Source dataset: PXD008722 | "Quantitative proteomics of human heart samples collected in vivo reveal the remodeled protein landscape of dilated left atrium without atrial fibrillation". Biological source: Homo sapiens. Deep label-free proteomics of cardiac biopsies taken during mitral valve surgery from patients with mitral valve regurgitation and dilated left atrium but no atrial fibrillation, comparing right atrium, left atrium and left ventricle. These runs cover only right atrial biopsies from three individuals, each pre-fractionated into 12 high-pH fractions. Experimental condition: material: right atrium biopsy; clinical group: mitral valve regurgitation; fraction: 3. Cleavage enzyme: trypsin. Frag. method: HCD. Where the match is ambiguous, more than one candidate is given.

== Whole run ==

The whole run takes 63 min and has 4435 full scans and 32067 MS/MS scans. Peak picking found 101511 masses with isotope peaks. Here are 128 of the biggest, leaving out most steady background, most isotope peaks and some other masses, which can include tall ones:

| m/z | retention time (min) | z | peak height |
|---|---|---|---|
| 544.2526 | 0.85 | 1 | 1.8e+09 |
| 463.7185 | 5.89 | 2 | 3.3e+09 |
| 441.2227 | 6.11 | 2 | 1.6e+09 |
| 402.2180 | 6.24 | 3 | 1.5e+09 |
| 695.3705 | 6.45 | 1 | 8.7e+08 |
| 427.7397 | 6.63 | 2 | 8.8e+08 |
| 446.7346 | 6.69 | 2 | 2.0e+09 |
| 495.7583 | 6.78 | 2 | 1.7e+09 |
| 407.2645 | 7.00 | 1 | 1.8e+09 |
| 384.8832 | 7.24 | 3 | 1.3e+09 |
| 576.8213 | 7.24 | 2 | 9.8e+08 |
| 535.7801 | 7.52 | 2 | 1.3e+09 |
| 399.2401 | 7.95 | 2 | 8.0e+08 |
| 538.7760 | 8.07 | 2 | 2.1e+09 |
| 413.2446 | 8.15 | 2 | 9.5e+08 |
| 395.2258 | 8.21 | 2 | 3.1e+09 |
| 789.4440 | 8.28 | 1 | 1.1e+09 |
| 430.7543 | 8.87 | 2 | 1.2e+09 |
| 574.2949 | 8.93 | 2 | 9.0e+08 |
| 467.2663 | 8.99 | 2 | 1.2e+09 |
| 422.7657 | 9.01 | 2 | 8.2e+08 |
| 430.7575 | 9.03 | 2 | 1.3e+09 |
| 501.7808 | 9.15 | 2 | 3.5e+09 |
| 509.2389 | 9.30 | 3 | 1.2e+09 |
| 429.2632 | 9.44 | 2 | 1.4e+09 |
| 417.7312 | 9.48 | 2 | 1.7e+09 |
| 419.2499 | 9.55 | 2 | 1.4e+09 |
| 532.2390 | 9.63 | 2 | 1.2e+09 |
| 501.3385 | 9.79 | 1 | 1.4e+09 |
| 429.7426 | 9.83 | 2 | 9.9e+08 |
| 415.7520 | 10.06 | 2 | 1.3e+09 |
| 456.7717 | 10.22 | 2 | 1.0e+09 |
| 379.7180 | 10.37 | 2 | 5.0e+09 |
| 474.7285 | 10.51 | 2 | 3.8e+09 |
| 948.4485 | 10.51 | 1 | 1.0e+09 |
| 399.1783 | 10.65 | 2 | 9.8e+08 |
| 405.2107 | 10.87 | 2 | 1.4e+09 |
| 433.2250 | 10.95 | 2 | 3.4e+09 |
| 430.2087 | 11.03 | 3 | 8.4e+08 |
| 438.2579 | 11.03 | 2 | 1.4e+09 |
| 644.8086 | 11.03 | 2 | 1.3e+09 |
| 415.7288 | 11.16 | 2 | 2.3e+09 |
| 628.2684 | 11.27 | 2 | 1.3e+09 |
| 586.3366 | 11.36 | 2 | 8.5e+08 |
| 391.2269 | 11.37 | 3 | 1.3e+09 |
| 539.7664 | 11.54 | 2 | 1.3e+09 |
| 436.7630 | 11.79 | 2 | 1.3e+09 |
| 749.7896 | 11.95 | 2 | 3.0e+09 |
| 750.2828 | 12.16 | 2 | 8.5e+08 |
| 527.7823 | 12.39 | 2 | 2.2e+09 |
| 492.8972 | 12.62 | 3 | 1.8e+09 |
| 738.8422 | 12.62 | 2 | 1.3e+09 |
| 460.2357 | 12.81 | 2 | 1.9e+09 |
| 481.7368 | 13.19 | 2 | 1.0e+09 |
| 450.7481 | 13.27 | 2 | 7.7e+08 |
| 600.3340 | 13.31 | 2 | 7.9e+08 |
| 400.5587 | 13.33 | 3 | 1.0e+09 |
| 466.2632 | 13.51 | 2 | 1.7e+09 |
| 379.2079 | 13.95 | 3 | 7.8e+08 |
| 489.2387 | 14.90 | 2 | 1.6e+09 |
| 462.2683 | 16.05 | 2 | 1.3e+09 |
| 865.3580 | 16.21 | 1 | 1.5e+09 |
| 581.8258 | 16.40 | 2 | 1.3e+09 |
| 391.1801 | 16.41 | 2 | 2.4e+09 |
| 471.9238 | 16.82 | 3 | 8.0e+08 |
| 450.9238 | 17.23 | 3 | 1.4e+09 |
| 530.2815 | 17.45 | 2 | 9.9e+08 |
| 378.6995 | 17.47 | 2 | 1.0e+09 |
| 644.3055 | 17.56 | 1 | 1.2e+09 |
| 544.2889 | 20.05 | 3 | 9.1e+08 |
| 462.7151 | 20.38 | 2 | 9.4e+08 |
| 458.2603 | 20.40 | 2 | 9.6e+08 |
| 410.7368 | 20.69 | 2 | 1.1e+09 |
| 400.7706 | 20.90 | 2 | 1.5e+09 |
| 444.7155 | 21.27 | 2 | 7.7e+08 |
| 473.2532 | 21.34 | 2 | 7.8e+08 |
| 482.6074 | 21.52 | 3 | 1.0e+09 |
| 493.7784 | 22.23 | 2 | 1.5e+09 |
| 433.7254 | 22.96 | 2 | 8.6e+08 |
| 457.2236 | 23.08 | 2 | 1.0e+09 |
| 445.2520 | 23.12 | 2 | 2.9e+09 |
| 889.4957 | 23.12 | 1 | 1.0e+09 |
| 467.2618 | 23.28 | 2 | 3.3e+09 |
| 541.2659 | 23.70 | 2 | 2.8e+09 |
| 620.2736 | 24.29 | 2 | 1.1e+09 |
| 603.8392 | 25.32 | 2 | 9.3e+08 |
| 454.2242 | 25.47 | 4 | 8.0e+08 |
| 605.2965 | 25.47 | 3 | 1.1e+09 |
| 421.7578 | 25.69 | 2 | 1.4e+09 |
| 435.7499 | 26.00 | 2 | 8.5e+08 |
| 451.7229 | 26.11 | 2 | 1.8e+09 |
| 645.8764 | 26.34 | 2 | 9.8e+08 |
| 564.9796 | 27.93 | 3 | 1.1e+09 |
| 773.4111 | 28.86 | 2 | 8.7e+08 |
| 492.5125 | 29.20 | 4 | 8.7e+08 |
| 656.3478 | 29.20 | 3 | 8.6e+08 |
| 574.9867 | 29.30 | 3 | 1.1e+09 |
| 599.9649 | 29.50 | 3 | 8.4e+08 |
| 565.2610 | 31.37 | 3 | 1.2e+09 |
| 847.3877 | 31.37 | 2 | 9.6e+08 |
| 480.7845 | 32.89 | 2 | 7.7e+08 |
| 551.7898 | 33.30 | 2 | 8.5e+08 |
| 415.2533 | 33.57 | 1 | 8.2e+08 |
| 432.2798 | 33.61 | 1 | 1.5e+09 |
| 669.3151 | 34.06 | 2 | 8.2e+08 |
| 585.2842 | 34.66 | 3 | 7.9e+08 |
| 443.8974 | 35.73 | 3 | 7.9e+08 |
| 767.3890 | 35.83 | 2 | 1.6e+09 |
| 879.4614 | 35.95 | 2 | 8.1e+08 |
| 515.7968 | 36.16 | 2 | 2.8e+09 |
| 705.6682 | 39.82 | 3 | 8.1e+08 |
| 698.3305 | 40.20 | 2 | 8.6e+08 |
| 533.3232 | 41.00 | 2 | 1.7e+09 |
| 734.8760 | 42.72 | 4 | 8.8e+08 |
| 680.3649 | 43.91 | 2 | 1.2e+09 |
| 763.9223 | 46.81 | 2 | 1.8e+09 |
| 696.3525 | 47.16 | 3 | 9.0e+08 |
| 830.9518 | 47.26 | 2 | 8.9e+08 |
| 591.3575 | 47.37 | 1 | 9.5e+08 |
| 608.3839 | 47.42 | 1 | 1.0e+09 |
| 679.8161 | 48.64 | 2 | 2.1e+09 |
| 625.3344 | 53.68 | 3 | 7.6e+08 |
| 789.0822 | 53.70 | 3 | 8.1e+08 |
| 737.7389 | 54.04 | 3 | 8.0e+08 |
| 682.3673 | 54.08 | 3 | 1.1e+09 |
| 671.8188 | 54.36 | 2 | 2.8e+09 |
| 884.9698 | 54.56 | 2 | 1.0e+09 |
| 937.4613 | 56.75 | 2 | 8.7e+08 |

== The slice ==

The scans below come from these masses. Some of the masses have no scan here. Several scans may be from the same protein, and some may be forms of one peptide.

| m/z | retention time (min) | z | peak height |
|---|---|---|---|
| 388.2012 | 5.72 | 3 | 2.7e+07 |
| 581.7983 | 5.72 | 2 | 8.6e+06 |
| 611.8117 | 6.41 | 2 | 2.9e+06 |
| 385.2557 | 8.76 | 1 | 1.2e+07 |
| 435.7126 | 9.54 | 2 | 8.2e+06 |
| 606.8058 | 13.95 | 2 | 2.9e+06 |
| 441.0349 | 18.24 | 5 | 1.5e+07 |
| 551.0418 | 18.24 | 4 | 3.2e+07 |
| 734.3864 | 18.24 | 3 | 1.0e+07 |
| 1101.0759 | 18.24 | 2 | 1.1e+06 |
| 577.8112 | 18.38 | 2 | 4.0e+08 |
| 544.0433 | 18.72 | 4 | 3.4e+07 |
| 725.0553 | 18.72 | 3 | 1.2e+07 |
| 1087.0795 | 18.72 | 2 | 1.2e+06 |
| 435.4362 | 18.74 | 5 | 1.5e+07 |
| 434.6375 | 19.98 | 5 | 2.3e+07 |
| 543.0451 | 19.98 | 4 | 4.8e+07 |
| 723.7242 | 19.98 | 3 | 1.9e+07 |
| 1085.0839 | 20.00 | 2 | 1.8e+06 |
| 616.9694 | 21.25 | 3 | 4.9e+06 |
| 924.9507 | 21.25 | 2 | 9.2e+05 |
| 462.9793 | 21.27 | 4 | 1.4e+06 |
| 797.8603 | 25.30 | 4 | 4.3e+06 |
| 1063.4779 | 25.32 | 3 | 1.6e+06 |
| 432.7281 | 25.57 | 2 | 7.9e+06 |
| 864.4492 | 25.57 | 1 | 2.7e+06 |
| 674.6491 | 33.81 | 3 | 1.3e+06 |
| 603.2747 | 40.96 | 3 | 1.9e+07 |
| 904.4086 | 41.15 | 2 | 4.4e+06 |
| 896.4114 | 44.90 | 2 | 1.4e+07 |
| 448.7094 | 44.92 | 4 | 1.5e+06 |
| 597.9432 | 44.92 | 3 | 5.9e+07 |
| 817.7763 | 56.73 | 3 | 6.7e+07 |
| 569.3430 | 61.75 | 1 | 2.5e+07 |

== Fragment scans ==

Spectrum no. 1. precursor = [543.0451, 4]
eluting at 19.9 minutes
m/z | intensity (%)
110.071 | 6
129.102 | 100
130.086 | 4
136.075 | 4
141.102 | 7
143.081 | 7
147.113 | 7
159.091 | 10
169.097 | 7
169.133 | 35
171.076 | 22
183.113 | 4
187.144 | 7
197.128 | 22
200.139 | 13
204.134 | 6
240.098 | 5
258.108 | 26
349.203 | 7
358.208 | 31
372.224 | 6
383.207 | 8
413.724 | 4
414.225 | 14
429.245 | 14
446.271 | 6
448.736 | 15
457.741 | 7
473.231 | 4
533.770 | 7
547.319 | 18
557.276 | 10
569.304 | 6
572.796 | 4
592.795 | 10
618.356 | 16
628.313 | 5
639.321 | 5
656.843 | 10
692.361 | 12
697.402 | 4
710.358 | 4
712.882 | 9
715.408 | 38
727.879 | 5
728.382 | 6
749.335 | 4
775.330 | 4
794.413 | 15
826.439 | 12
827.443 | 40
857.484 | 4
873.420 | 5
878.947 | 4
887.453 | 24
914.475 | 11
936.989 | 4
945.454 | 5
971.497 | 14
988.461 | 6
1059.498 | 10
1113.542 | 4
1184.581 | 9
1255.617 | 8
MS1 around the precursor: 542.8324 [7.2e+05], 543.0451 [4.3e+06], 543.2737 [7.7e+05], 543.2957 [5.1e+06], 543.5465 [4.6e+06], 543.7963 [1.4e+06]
Peak identities:
* 129.10 = y1-H2O
* 130.09 = y1-NH3
* 136.08 = imm. Y
* 147.11 = y1
* 159.09 = imm. W
* 183.11 = y5+++
* 200.14 = b2
* 349.20 = y7-H2O++
* 358.21 = y7++
* 372.22 = y3-NH3
* 383.21 = internal PVW
* 429.25 = y9++
* 446.27 = y4
* 547.32 = y5
* 569.30 = internal PATGNK
* 572.80 = b10++
* 618.36 = y6
* 656.84 = b12++
* 692.36 = b13++
* 697.40 = y7-H2O
* 712.88 = y15++
* 715.41 = y7
* 727.88 = b14++
* 728.38 = b6-NH3
* 794.41 = y16++
* 857.48 = y9
* 878.95 = y17-NH3++
* 887.45 = y17++
* 936.99 = y18++
Top hit: AKPVWYAGRDPAAAPATGNKK
Conf.: very high
Not ruled out: n/a
Protein: 2-oxoglutarate dehydrogenase complex component E1 (OGDH, Q02218)

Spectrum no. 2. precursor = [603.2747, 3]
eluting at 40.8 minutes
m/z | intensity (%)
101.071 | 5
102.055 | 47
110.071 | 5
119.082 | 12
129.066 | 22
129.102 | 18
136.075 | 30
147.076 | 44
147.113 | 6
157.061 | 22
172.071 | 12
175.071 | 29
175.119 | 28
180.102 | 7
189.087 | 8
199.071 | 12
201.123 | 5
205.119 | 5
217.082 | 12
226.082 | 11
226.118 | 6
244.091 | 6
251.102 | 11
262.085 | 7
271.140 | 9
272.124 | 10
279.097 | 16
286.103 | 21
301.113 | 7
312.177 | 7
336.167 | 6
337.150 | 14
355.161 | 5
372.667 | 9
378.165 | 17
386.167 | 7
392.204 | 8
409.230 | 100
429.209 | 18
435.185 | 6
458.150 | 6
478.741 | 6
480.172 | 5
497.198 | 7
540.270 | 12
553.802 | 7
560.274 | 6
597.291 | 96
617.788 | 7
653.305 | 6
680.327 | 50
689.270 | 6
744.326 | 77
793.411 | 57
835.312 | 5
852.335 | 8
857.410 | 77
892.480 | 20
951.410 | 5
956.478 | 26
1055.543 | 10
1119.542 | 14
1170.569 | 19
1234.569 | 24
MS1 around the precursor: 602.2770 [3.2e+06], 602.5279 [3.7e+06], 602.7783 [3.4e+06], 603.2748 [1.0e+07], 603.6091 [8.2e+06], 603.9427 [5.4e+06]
Peak identities:
* 102.06 = imm. E
* 110.07 = imm. H
* 136.08 = imm. Y
* 147.08 = a2
* 157.06 = b2-H2O
* 172.07 = internal NG
* 175.07 = b2
* 175.12 = y1
* 189.09 = internal SE-CO
* 199.07 = internal SE-H2O
* 205.12 = y3++
* 217.08 = internal SE
* 226.08 = internal EN-H2O
* 244.09 = internal EN
* 251.10 = internal DY-CO
* 271.14 = internal NGV
* 272.12 = internal GVD
* 279.10 = internal DY
* 286.10 = b3-H2O
* 301.11 = internal ENG
* 312.18 = y2
* 372.67 = y6++
* 378.17 = internal VDY
* 386.17 = internal NGVD
* 392.20 = y3-NH3
* 409.23 = y3
* 429.21 = y7++
* 435.19 = internal GVDY
* 458.15 = b5-NH3
* 478.74 = y8++
* 540.27 = y4
* 560.27 = y9++
* 597.29 = y5
* 617.79 = y10++
* 680.33 = y6-CH4SO
* 689.27 = b7
* 744.33 = y6
* 793.41 = y7-CH4SO
* 835.31 = b8-NH3
* 852.34 = b8
* 857.41 = y7
* 892.48 = y8-CH4SO
* 951.41 = b9
* 956.48 = y8
* 1055.54 = y9-CH4SO
* 1119.54 = y9
* 1170.57 = y10-CH4SO
* 1234.57 = y10
Top hit: SSENGVDYVIM(ox)GMPHR
Conf.: very high
Not ruled out: n/a
Protein: 2-oxoglutarate dehydrogenase complex component E1 (OGDH, Q02218)

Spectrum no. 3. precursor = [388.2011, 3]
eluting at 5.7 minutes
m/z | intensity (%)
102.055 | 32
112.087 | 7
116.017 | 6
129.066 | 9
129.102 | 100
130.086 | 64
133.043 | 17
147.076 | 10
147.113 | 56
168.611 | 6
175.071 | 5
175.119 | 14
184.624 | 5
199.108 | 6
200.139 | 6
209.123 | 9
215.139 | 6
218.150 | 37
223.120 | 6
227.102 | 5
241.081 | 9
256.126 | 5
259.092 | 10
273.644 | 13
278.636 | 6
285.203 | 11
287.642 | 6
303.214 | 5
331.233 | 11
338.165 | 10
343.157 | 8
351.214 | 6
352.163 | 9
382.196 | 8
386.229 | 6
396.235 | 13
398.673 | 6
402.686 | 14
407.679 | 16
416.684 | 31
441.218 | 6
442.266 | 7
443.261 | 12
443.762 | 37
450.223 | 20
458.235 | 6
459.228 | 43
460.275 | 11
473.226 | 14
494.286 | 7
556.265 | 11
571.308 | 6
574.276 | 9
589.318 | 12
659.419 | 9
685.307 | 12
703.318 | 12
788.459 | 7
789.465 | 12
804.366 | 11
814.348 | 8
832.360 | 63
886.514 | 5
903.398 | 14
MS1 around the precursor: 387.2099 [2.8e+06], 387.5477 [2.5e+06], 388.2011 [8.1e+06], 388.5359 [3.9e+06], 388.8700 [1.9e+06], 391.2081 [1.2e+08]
Peak identities:
* 102.06 = imm. E
* 112.09 = imm. R-NH3
* 129.10 = y1-H2O
* 130.09 = y1-NH3
* 133.04 = imm. C(cam)
* 147.11 = y1
* 200.14 = y2-H2O
* 218.15 = y2
* 223.12 = b3++
* 241.08 = internal EE-H2O
* 259.09 = internal EE
* 278.64 = b4-H2O++
* 285.20 = b2
* 287.64 = b4++
* 331.23 = y3
* 343.16 = b5-H2O++
* 352.16 = b5++
* 382.20 = p-H2O+++
* 407.68 = b6-H2O++
* 416.68 = b6++
* 442.27 = y4-H2O
* 460.28 = y4
* 473.23 = b7++
* 556.27 = b4-H2O
* 571.31 = y5-H2O
* 574.28 = b4
* 589.32 = y5
* 685.31 = b5-H2O
* 703.32 = b5
* 804.37 = a6
* 814.35 = b6-H2O
* 832.36 = b6
Top hit: RKC(cam)EEEIAK
Conf.: very high
Not ruled out: n/a
Protein: Kinesin-1 heavy chain (KIF5B, P33176)

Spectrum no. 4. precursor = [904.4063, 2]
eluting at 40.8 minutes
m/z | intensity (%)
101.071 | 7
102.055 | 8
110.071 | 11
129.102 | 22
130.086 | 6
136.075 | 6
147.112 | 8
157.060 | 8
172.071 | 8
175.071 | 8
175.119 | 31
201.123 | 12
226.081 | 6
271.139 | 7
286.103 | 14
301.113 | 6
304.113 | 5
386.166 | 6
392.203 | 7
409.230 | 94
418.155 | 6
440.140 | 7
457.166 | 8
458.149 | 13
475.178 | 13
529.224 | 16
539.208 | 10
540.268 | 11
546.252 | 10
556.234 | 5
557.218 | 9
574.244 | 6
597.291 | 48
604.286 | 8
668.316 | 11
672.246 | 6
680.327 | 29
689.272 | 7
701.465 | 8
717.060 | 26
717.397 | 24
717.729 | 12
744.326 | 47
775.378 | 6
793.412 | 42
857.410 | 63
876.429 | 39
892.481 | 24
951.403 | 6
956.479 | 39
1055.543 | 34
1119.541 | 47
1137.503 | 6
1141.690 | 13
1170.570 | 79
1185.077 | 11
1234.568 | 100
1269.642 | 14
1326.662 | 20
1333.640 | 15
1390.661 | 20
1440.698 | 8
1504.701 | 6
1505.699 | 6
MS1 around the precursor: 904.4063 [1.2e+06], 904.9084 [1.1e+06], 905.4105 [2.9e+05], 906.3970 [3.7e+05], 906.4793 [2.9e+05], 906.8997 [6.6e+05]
The same neutral mass as scan 2, at another charge and at about the same time. Shared peaks include scan 2's y3, y4, y5, y6, y7, y8, y9 and y10.
Peak identities:
* 102.06 = imm. E
* 110.07 = imm. H
* 136.08 = imm. Y
* 157.06 = b2-H2O
* 172.07 = internal NG
* 175.07 = b2
* 175.12 = y1
* 271.14 = internal NGV
* 286.10 = b3-H2O
* 301.11 = internal ENG
* 304.11 = b3
* 386.17 = internal NGVD
* 392.20 = y3-NH3
* 409.23 = y3
* 418.16 = b4
* 457.17 = b5-H2O
* 458.15 = b5-NH3
* 475.18 = b5
* 540.27 = y4
* 546.25 = a6
* 556.23 = b6-H2O
* 557.22 = b6-NH3
* 574.24 = b6
* 597.29 = y5
* 672.25 = b7-NH3
* 680.33 = y6-CH4SO
* 689.27 = b7
* 744.33 = y6
* 793.41 = y7-CH4SO
* 857.41 = y7
* 892.48 = y8-CH4SO
* 951.40 = b9
* 956.48 = y8
* 1055.54 = y9-CH4SO
* 1119.54 = y9
* 1170.57 = y10-CH4SO
* 1234.57 = y10
* 1269.64 = y11-CH4SO
* 1326.66 = y12-CH4SO
* 1333.64 = y11
* 1390.66 = y12
* 1440.70 = y13-CH4SO
* 1504.70 = y13
* 1505.70 = y13 isotope
Top hit: SSENGVDYVIM(ox)GMPHR
Conf.: very high
Not ruled out: n/a
Protein: 2-oxoglutarate dehydrogenase complex component E1 (OGDH, Q02218)

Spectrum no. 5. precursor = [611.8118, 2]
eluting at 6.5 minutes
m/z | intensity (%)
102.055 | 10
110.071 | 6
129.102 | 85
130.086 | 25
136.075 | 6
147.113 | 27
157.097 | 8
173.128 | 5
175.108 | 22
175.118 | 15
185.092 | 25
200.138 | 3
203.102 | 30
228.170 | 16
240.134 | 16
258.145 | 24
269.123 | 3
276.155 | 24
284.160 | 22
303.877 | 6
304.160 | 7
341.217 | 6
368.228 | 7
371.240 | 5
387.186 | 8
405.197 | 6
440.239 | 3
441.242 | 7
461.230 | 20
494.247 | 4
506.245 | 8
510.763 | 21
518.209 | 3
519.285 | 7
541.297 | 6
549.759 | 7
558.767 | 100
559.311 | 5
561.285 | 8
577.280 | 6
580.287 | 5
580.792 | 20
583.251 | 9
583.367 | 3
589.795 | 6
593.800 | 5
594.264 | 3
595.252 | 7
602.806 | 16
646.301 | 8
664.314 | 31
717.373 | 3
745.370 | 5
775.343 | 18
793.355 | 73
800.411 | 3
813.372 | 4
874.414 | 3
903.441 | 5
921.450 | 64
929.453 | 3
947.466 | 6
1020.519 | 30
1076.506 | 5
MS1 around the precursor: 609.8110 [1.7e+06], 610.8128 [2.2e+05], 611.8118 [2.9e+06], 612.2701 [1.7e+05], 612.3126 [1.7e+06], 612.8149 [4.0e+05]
Peak identities:
* 102.06 = imm. E
* 129.10 = y1-H2O
* 130.09 = y1-NH3
* 147.11 = y1
* 175.11 = a2
* 185.09 = b2-H2O
* 203.10 = b2
* 228.17 = internal VK
* 258.15 = y2-H2O
* 276.16 = y2
* 284.16 = b3-H2O
* 387.19 = y3-H2O
* 405.20 = y3
* 461.23 = y8++
* 506.25 = y4
* 510.76 = y9++
* 541.30 = b5-H2O
* 559.31 = b5
* 561.29 = y10++
* 577.28 = y5
* 602.81 = p-H2O++
* 646.30 = y6-H2O
* 664.31 = y6
* 717.37 = b7
* 775.34 = y7-H2O
* 793.36 = y7
* 800.41 = b8-H2O
* 903.44 = y8-H2O
* 921.45 = y8
* 929.45 = b9-H2O
* 947.47 = b9
* 1020.52 = y9
* 1076.51 = b10
Top hit: TTVKESATEEK
Conf.: very high
Not ruled out: n/a
Protein: Dynactin subunit 2 (DCTN2, Q13561)

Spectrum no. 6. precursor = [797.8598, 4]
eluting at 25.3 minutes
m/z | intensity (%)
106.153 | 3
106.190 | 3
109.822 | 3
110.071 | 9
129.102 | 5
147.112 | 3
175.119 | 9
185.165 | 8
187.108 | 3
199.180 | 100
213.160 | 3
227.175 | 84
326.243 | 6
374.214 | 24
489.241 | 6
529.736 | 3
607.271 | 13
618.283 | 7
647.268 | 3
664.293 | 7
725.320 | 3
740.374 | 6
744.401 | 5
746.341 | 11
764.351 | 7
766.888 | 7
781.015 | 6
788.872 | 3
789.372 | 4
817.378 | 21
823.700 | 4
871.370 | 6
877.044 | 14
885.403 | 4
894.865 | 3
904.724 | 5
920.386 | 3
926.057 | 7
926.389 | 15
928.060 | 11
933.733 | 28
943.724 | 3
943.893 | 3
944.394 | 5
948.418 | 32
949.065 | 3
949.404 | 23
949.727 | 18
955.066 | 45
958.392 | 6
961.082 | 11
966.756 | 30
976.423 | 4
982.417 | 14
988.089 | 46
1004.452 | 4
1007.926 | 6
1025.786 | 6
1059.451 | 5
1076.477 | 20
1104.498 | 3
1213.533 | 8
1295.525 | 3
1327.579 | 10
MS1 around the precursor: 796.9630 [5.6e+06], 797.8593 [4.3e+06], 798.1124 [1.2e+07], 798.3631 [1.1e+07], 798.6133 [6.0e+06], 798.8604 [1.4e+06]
Peak identities:
* 110.07 = imm. H
* 175.12 = y1
* 185.17 = internal LV-CO
* 187.11 = internal VS
* 199.18 = a2
* 213.16 = internal LV
* 227.18 = b2
* 326.24 = b3
* 374.21 = y3
* 489.24 = y4
* 529.74 = y9-H2O++
* 607.27 = y10++
* 618.28 = y5
* 664.29 = y11++
* 746.34 = y6
* 764.35 = y13++
* 781.02 = y20+++
* 817.38 = y7
* 823.70 = y21+++
* 877.04 = y22+++
* 885.40 = y15++
* 926.06 = y23+++
* 926.39 = y23+++ isotope
* 948.42 = y8
* 955.07 = y24+++
* 988.09 = y25+++
* 1025.79 = y26+++
* 1059.45 = y9-NH3
* 1076.48 = y9
* 1213.53 = y10
* 1327.58 = y11
Top hit: LLVSM(ox)C(cam)QGNRDENQSINHQMAQEDAQR
Conf.: very high
Not ruled out: n/a
Protein: Annexin A7 (ANXA7, P20073)

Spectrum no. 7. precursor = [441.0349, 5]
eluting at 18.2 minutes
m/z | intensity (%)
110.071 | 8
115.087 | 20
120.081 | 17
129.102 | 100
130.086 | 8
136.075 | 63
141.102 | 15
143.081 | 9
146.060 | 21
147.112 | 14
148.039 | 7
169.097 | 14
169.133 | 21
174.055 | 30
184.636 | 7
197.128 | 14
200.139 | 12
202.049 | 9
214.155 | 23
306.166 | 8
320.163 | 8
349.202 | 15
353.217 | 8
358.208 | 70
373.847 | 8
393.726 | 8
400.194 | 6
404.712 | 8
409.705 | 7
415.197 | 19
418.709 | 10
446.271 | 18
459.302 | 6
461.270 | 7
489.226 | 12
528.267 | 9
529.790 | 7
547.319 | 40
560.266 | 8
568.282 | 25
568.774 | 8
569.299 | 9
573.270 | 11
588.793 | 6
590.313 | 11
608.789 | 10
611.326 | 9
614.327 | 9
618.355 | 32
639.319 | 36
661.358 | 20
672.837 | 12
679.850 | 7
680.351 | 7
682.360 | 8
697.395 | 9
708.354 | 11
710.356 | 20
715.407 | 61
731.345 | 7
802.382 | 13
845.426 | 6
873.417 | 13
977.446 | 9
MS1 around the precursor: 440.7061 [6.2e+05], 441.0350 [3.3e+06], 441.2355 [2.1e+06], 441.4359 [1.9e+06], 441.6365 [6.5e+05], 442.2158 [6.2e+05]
Compared with scan 1, this peptide measures about 31.99 Da heavier. The peaks in common include scan 1's b2, y1, y4, y5, y6, y7 and y7++. Moved by the same mass, divided by the ion's charge: that scan's b10++ to 588.79, b12++ to 672.84, b13++ to 708.35.
Peak identities:
* 129.10 = y1-H2O
* 130.09 = y1-NH3
* 136.08 = imm. Y
* 147.11 = y1
* 200.14 = b2
* 349.20 = y7-H2O++
* 358.21 = y7++
* 393.73 = y8++
* 400.19 = internal AGRD
* 415.20 = internal PVW(diox)
* 446.27 = y4
* 547.32 = y5
* 569.30 = internal PATGNK
* 588.79 = b10++
* 614.33 = b5
* 618.36 = y6
* 672.84 = b12++
* 697.40 = y7-H2O
* 708.35 = b13++
* 715.41 = y7
Top hit: AKPVW(diox)YAGRDPAAAPATGNKK
Conf.: high
Not ruled out: n/a
Protein: 2-oxoglutarate dehydrogenase complex component E1 (OGDH, Q02218)

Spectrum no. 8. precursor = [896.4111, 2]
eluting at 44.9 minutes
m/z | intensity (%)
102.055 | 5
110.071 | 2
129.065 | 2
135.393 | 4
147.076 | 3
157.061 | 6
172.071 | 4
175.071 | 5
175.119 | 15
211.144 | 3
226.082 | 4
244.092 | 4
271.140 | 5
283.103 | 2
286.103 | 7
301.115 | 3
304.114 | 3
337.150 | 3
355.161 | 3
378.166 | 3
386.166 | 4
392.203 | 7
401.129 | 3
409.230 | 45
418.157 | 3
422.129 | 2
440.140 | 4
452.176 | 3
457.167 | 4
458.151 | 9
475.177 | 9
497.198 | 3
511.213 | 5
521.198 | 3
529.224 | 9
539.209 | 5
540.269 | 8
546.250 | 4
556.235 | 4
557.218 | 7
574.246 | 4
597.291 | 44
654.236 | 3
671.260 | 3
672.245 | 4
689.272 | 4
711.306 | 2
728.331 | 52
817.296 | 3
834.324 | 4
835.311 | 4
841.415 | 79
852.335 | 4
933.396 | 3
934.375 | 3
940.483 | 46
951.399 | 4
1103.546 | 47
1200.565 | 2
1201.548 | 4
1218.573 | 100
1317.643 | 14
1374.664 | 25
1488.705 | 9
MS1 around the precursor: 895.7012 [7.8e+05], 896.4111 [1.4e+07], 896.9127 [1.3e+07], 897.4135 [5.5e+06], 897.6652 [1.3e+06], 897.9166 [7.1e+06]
Against scan 4, this peptide measures about 15.99 Da lighter. The peaks in common include that scan's b5, b6, b7, b9, y1, y3, y4 and y5. Moved by the same mass: scan 4's y6 to 728.33, y7 to 841.42, y8 to 940.48, y9 to 1103.55, y10 to 1218.57.
Peak identities:
* 102.06 = imm. E
* 110.07 = imm. H
* 147.08 = a2
* 157.06 = b2-H2O
* 172.07 = internal NG
* 175.07 = b2
* 175.12 = y1
* 226.08 = internal EN-H2O
* 244.09 = internal EN
* 271.14 = internal NGV
* 283.10 = internal ENG-H2O
* 286.10 = b3-H2O
* 301.12 = internal ENG
* 304.11 = b3
* 378.17 = internal VDY
* 386.17 = internal NGVD
* 392.20 = y3-NH3
* 401.13 = b4-NH3
* 409.23 = y3
* 418.16 = b4
* 457.17 = b5-H2O
* 458.15 = b5-NH3
* 475.18 = b5
* 540.27 = y4
* 546.25 = a6
* 556.24 = b6-H2O
* 557.22 = b6-NH3
* 574.25 = b6
* 597.29 = y5
* 671.26 = b7-H2O
* 672.25 = b7-NH3
* 689.27 = b7
* 711.31 = y6-NH3
* 728.33 = y6
* 834.32 = b8-H2O
* 835.31 = b8-NH3
* 841.42 = y7
* 852.34 = b8
* 933.40 = b9-H2O
* 934.38 = b9-NH3
* 940.48 = y8
* 951.40 = b9
* 1103.55 = y9
* 1200.57 = y10-H2O
* 1201.55 = y10-NH3
* 1218.57 = y10
* 1317.64 = y11
* 1374.66 = y12
* 1488.71 = y13
Top hit: SSENGVDYVIMGMPHR
Conf.: very high
Not ruled out: n/a
Protein: 2-oxoglutarate dehydrogenase complex component E1 (OGDH, Q02218)

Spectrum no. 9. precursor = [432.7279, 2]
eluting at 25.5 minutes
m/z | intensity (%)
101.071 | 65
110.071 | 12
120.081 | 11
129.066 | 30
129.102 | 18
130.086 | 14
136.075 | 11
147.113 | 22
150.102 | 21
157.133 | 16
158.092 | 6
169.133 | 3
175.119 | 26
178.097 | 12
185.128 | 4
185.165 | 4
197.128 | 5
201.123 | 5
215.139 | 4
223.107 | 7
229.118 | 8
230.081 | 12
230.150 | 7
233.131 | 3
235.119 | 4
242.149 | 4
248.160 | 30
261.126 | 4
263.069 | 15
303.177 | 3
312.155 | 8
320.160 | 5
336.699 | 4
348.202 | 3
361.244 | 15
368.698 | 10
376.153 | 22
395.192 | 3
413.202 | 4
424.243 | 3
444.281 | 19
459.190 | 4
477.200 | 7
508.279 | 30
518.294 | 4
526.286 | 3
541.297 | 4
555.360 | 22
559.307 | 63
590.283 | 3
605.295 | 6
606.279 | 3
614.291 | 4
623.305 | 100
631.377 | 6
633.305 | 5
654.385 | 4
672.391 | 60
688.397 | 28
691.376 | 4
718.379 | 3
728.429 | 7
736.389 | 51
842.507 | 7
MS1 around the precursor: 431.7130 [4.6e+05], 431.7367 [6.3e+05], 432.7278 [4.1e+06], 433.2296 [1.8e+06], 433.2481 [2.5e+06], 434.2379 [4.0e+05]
Peak identities:
* 101.07 = a2
* 129.07 = b2
* 129.10 = y1-H2O
* 130.09 = y1-NH3
* 147.11 = y1
* 157.13 = internal AL-CO
* 185.13 = internal AL
* 197.13 = internal LT-H2O
* 201.12 = internal LD-CO
* 215.14 = internal LT
* 229.12 = internal LD
* 230.15 = y2-H2O
* 233.13 = internal M(ox)L-CO
* 242.15 = b3
* 248.16 = y2
* 261.13 = internal M(ox)L
* 263.07 = internal DM(ox)
* 312.16 = y5++
* 336.70 = y6-CH4SO++
* 361.24 = y3
* 368.70 = y6++
* 376.15 = internal LDM(ox)
* 444.28 = y4-CH4SO
* 477.20 = internal DM(ox)LT
* 508.28 = y4
* 559.31 = y5-CH4SO
* 605.30 = y5-H2O
* 606.28 = y5-NH3
* 623.31 = y5
* 672.39 = y6-CH4SO
* 718.38 = y6-H2O
* 736.39 = y6
Top hit: GALDM(ox)LTK
Conf.: very high
Not ruled out: n/a
Protein: L-xylulose reductase (DCXR, Q7Z4W1)

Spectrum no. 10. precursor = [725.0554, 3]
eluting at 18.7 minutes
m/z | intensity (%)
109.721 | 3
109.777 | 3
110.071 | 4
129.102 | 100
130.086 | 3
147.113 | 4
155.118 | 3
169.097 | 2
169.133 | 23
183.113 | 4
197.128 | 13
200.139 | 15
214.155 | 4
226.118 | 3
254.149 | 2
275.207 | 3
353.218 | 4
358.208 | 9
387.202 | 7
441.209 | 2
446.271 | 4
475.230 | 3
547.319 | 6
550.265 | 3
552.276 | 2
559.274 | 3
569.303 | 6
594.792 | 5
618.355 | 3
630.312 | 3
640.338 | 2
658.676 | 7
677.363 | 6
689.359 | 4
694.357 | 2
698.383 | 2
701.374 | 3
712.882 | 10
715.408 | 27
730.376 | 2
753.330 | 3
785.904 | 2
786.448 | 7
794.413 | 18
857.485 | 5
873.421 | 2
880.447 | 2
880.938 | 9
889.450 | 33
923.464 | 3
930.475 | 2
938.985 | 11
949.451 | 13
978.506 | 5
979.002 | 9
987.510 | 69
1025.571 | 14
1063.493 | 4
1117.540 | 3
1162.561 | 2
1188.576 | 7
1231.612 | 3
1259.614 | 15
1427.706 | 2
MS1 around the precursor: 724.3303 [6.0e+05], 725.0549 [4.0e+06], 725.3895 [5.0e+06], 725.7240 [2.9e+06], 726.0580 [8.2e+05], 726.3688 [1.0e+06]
Relative to scan 1, this peptide measures about 3.99 Da heavier. Recurring here: that scan's y4, y5, y6, y7, y7++, y9, y15++ and y16++. Shifted by that mass, divided by the ion's charge: scan 1's b13++ to 694.36, y17++ to 889.45, y18++ to 938.99.
Peak identities:
* 129.10 = y1-H2O
* 130.09 = y1-NH3
* 147.11 = y1
* 169.10 = internal PA
* 169.13 = internal PV-CO
* 183.11 = b2-NH3
* 197.13 = internal PV
* 200.14 = b2
* 275.21 = y2
* 358.21 = y7++
* 387.20 = internal PVW(kyn)
* 441.21 = internal PATGN
* 446.27 = y4
* 547.32 = y5
* 550.27 = internal PVW(kyn)Y
* 569.30 = b5-NH3
* 618.36 = y6
* 640.34 = y13-NH3++
* 658.68 = y19+++
* 677.36 = y14++
* 694.36 = b13++
* 698.38 = y7-NH3
* 701.37 = y20+++
* 712.88 = y15++
* 715.41 = y7
* 785.90 = y16-NH3++
* 786.45 = y8
* 794.41 = y16++
* 857.49 = y9
* 880.45 = y17-H2O++
* 880.94 = y17-NH3++
* 889.45 = y17++
* 930.48 = y18-NH3++
* 938.99 = y18++
* 978.51 = y19-H2O++
* 979.00 = y19-NH3++
* 987.51 = y19++
* 1025.57 = y11
Top hit: AKPVW(kyn)YAGRDPAAAPATGNKK
Conf.: high
Not ruled out: n/a
Protein: 2-oxoglutarate dehydrogenase complex component E1 (OGDH, Q02218)

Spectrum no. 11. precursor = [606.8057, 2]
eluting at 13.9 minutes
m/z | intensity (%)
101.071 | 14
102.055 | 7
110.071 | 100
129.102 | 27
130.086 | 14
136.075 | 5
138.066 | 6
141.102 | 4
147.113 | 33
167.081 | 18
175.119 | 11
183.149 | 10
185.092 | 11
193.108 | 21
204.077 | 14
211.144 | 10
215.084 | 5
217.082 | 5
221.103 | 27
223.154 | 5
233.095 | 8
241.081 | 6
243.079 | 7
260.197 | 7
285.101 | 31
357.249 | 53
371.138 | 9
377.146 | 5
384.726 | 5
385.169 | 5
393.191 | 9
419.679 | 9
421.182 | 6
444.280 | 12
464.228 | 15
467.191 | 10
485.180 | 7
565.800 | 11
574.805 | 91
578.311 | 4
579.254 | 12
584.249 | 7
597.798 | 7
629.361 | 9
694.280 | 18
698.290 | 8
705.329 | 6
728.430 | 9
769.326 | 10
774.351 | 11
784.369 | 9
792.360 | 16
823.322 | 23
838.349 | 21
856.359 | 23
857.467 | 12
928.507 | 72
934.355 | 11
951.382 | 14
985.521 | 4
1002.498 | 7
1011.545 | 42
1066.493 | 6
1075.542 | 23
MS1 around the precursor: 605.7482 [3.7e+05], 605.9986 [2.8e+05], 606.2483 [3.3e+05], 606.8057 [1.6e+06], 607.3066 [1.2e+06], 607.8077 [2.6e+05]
Peak identities:
* 102.06 = imm. E
* 110.07 = imm. H
* 129.10 = y1-H2O
* 130.09 = y1-NH3
* 147.11 = y1
* 167.08 = internal SP-H2O
* 183.15 = internal PL-CO
* 185.09 = internal SP
* 211.14 = internal PL
* 221.10 = b2-CH4SO
* 260.20 = y2
* 285.10 = b2
* 357.25 = y3
* 385.17 = b7++
* 419.68 = b8-H2O++
* 421.18 = b4-CH4SO
* 444.28 = y4
* 485.18 = b4
* 574.81 = p-CH4SO++
* 584.25 = b5
* 597.80 = p-H2O++
* 629.36 = y6
* 698.29 = b6
* 705.33 = b7-CH4SO
* 728.43 = y7
* 769.33 = b7
* 792.36 = b8-CH4SO
* 838.35 = b8-H2O
* 856.36 = b8
* 857.47 = y8
* 928.51 = y9
* 1002.50 = b10-CH4SO
* 1011.55 = y10-CH4SO
* 1066.49 = b10
* 1075.54 = y10
Top hit: HM(ox)AEVNASPLK
Conf.: very high
Not ruled out: n/a
Protein: Mitofusin-2 (MFN2, O95140)

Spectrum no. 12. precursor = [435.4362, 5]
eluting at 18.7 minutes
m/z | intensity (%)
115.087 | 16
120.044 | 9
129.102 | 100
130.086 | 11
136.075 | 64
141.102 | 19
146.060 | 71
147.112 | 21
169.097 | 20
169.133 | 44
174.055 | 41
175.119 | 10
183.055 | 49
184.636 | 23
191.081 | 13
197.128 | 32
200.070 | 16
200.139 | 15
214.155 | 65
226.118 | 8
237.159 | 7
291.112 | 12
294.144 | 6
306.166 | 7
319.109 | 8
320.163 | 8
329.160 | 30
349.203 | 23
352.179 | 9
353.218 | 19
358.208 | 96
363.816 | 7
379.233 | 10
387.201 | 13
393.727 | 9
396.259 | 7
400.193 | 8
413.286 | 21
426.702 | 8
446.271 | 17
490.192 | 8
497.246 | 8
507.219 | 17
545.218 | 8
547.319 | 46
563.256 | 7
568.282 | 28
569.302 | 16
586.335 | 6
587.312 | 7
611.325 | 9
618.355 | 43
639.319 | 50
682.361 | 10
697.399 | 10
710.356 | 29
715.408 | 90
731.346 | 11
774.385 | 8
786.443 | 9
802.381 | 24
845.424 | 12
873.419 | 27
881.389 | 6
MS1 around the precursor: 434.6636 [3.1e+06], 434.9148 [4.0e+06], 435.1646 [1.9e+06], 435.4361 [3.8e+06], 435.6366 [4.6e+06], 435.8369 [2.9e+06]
Peak identities:
* 129.10 = y1-H2O
* 130.09 = y1-NH3
* 136.08 = imm. Y
* 147.11 = y1
* 200.14 = b2
* 349.20 = y7-H2O++
* 358.21 = y7++
* 379.23 = b4-NH3
* 387.20 = internal PVW(kyn)
* 393.73 = y8++
* 396.26 = b4
* 400.19 = internal AGRD
* 446.27 = y4
* 547.32 = y5
* 569.30 = b5-NH3
* 586.34 = b5
* 618.36 = y6
* 697.40 = y7-H2O
* 715.41 = y7
* 786.44 = y8
Top hit: AKPVW(kyn)YAGRDPAAAPATGNKK
Conf.: low
Not ruled out: n/a
Protein: 2-oxoglutarate dehydrogenase complex component E1 (OGDH, Q02218), if the peptide is right

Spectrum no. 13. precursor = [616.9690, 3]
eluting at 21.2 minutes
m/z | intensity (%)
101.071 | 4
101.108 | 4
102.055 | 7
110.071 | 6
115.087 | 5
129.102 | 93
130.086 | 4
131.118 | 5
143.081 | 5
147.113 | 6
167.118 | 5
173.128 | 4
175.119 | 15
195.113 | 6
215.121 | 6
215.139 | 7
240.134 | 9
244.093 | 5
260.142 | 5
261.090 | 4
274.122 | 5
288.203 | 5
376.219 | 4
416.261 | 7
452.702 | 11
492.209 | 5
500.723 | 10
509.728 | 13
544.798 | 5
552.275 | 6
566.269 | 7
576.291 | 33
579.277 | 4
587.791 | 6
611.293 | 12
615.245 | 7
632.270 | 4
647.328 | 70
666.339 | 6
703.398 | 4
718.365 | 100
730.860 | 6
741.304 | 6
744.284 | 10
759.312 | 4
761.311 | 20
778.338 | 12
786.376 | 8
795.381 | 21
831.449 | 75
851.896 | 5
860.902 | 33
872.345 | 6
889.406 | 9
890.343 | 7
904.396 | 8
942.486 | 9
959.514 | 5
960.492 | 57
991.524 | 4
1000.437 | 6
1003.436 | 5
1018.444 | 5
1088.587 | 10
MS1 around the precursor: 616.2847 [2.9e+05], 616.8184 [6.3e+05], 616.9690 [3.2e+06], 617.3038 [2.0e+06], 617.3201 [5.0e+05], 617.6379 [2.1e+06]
Peak identities:
* 101.07 = imm. Q
* 101.11 = a1
* 102.06 = imm. E
* 115.09 = internal AA-CO
* 143.08 = internal AA
* 175.12 = y1
* 244.09 = internal EN
* 260.14 = b2
* 261.09 = internal ME
* 288.20 = y2
* 416.26 = y3
* 500.72 = b8-H2O++
* 509.73 = b8++
* 544.80 = y9++
* 566.27 = b9++
* 576.29 = y4
* 611.29 = p-NH3+++
* 615.25 = b5-NH3
* 632.27 = b5
* 647.33 = y5
* 666.34 = y11++
* 718.37 = y6
* 730.86 = y12++
* 744.28 = b6-NH3
* 761.31 = b6
* 786.38 = y13-H2O++
* 795.38 = y13++
* 831.45 = y7
* 851.90 = y14-H2O++
* 860.90 = y14++
* 889.41 = b7
* 942.49 = y8-H2O
* 960.49 = y8
* 1000.44 = b8-H2O
* 1018.44 = b8
* 1088.59 = y9
Top hit: KMEENEKELAAC(cam)QLR
Conf.: very high
Not ruled out: n/a
Protein: Kinesin-1 heavy chain (KIF5B, P33176)

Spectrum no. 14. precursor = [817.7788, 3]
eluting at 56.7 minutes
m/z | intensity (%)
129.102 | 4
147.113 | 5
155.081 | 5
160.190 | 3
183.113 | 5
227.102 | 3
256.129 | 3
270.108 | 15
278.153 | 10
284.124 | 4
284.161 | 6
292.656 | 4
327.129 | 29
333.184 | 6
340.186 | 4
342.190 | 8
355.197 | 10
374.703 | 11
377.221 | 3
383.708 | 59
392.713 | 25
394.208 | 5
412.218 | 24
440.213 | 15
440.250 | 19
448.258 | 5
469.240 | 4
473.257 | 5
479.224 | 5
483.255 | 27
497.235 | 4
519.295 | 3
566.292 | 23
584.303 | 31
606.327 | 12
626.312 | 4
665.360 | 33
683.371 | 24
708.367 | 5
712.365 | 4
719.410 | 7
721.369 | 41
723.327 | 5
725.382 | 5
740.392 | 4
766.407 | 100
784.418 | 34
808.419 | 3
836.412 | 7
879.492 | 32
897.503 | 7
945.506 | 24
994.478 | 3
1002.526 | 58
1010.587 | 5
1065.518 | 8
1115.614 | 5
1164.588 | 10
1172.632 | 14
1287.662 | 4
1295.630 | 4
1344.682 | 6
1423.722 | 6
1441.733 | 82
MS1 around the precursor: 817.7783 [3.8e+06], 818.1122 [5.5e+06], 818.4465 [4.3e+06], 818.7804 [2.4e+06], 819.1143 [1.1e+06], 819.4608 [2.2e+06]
Peak identities: no ion series assigned
Top hit: unknown

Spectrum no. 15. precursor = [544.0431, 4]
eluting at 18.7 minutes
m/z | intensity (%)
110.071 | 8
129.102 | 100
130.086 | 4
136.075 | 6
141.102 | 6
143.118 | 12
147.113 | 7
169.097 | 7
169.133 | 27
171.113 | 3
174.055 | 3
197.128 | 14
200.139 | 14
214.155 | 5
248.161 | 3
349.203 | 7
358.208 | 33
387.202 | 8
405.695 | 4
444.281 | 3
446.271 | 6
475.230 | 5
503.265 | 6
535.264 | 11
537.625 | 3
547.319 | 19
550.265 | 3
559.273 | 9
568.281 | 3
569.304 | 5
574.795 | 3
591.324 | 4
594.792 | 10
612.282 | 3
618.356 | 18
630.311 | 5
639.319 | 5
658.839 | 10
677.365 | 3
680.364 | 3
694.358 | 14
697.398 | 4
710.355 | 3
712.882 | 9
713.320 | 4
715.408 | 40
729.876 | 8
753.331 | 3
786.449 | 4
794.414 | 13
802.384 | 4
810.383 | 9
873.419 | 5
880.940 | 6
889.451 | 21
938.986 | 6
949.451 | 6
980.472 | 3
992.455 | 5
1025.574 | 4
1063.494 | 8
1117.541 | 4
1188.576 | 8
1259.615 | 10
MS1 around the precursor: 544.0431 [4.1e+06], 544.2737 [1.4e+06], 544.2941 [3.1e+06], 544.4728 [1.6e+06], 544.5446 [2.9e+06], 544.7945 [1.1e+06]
Same neutral mass as scan 10, at another charge and at about the same time. The peaks in common include scan 10's y7++, y8, y11, y14++, y15++, y16++, y17++ and y18++.
Peak identities:
* 129.10 = y1-H2O
* 130.09 = y1-NH3
* 136.08 = imm. Y
* 141.10 = internal PA-CO
* 147.11 = y1
* 169.10 = internal PA
* 169.13 = internal PV-CO
* 197.13 = internal PV
* 200.14 = b2
* 349.20 = y7-H2O++
* 358.21 = y7++
* 387.20 = internal PVW(kyn)
* 446.27 = y4
* 547.32 = y5
* 550.27 = internal PVW(kyn)Y
* 569.30 = b5-NH3
* 574.80 = b10++
* 618.36 = y6
* 658.84 = b12++
* 677.37 = y14++
* 694.36 = b13++
* 697.40 = y7-H2O
* 712.88 = y15++
* 715.41 = y7
* 729.88 = b14++
* 786.45 = y8
* 794.41 = y16++
* 880.94 = y17-NH3++
* 889.45 = y17++
* 938.99 = y18++
* 1025.57 = y11
Top hit: AKPVW(kyn)YAGRDPAAAPATGNKK
Conf.: high
Not ruled out: n/a
Protein: 2-oxoglutarate dehydrogenase complex component E1 (OGDH, Q02218)

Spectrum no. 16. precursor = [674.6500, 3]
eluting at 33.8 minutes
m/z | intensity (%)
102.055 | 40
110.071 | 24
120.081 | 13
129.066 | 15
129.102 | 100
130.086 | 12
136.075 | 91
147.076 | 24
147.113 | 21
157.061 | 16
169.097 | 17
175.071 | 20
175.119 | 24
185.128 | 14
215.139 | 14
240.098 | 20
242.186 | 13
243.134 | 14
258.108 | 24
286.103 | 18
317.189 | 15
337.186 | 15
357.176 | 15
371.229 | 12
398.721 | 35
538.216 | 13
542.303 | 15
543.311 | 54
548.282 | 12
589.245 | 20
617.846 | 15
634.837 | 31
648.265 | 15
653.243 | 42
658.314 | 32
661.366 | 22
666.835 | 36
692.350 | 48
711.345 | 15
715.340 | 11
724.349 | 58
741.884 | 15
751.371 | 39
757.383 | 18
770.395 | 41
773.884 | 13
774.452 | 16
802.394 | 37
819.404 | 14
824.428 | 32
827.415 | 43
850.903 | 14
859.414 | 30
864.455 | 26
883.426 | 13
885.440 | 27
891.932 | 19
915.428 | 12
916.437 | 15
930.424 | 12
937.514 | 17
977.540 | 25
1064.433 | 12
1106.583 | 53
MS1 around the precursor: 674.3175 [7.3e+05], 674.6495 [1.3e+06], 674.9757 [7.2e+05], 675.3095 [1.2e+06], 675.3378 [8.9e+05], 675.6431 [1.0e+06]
Peak identities:
* 102.06 = imm. E
* 110.07 = imm. H
* 136.08 = imm. Y
* 147.08 = a2
* 157.06 = b2-H2O
* 175.07 = b2
* 175.12 = y1
* 286.10 = b3-H2O
* 634.84 = y11-CH4SO++
* 666.84 = y11++
* 692.35 = y12-CH4SO++
* 715.34 = y12-H2O++
* 724.35 = y12++
* 741.88 = y13-CH4SO++
* 770.40 = y14-CH4SO++
* 773.88 = y13++
* 802.39 = y14++
* 827.42 = y15-CH4SO++
* 850.90 = y15-NH3++
* 859.41 = y15++
* 915.43 = y16-NH3++
Top hit: SSENGVDYVIM(ox)GMPHRGR selected as M+1
Conf.: low
Not ruled out: SSENGVDYVIMGM(ox)PHRGR selected as M+1 - very low
The peaks do not settle the modification site.
Protein: 2-oxoglutarate dehydrogenase complex component E1 (OGDH, Q02218)

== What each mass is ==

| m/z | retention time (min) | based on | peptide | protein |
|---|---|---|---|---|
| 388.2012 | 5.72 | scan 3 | RKC(cam)EEEIAK | KIF5B |
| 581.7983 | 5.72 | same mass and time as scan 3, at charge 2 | RKC(cam)EEEIAK | KIF5B |
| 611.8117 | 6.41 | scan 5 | TTVKESATEEK | DCTN2 |
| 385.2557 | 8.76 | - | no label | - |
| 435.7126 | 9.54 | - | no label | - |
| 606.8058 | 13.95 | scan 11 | HM(ox)AEVNASPLK | MFN2 |
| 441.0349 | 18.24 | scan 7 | AKPVW(diox)YAGRDPAAAPATGNKK | OGDH |
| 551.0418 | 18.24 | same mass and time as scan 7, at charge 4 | AKPVW(diox)YAGRDPAAAPATGNKK | OGDH |
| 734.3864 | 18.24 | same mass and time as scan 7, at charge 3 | AKPVW(diox)YAGRDPAAAPATGNKK | OGDH |
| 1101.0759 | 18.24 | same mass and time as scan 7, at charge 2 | AKPVW(diox)YAGRDPAAAPATGNKK | OGDH |
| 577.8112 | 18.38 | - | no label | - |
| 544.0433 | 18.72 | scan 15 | AKPVW(kyn)YAGRDPAAAPATGNKK | OGDH |
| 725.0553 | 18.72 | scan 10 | AKPVW(kyn)YAGRDPAAAPATGNKK | OGDH |
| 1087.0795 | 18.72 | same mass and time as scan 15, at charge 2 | AKPVW(kyn)YAGRDPAAAPATGNKK | OGDH |
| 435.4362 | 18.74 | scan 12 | AKPVW(kyn)YAGRDPAAAPATGNKK (only a guess) | OGDH, if the peptide is right |
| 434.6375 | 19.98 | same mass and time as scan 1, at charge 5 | AKPVWYAGRDPAAAPATGNKK | OGDH |
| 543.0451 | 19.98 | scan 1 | AKPVWYAGRDPAAAPATGNKK | OGDH |
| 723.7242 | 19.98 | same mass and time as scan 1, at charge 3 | AKPVWYAGRDPAAAPATGNKK | OGDH |
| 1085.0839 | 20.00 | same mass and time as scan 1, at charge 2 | AKPVWYAGRDPAAAPATGNKK | OGDH |
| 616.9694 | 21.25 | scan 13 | KMEENEKELAAC(cam)QLR | KIF5B |
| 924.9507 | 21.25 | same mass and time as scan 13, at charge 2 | KMEENEKELAAC(cam)QLR | KIF5B |
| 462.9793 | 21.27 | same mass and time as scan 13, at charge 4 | KMEENEKELAAC(cam)QLR | KIF5B |
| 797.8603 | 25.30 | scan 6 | LLVSM(ox)C(cam)QGNRDENQSINHQMAQEDAQR | ANXA7 |
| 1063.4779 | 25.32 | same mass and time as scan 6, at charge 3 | LLVSM(ox)C(cam)QGNRDENQSINHQMAQEDAQR | ANXA7 |
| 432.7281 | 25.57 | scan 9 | GALDM(ox)LTK | DCXR |
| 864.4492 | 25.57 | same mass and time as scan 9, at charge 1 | GALDM(ox)LTK | DCXR |
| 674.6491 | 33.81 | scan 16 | SSENGVDYVIM(ox)GMPHRGR selected as M+1 (site uncertain) | OGDH |
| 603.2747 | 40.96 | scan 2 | SSENGVDYVIM(ox)GMPHR | OGDH |
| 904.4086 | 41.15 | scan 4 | SSENGVDYVIM(ox)GMPHR | OGDH |
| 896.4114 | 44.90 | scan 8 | SSENGVDYVIMGMPHR | OGDH |
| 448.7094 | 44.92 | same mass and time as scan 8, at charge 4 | SSENGVDYVIMGMPHR | OGDH |
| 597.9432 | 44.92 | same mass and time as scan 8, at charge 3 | SSENGVDYVIMGMPHR | OGDH |
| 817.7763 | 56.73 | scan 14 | no label | - |
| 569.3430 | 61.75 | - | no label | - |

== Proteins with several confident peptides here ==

- Scans 1, 2, 4, 7, 8, 10, 15 and 16: 3 peptides of 2-oxoglutarate dehydrogenase complex component E1 (OGDH, Q02218). These scans cover residues 297-314 and 980-1000 of its 1023 residues. Scan 12 may belong here too.
- Scans 3 and 13: 2 peptides of Kinesin-1 heavy chain (KIF5B, P33176). These scans cover residues 419-427 and 621-635 of its 963 residues.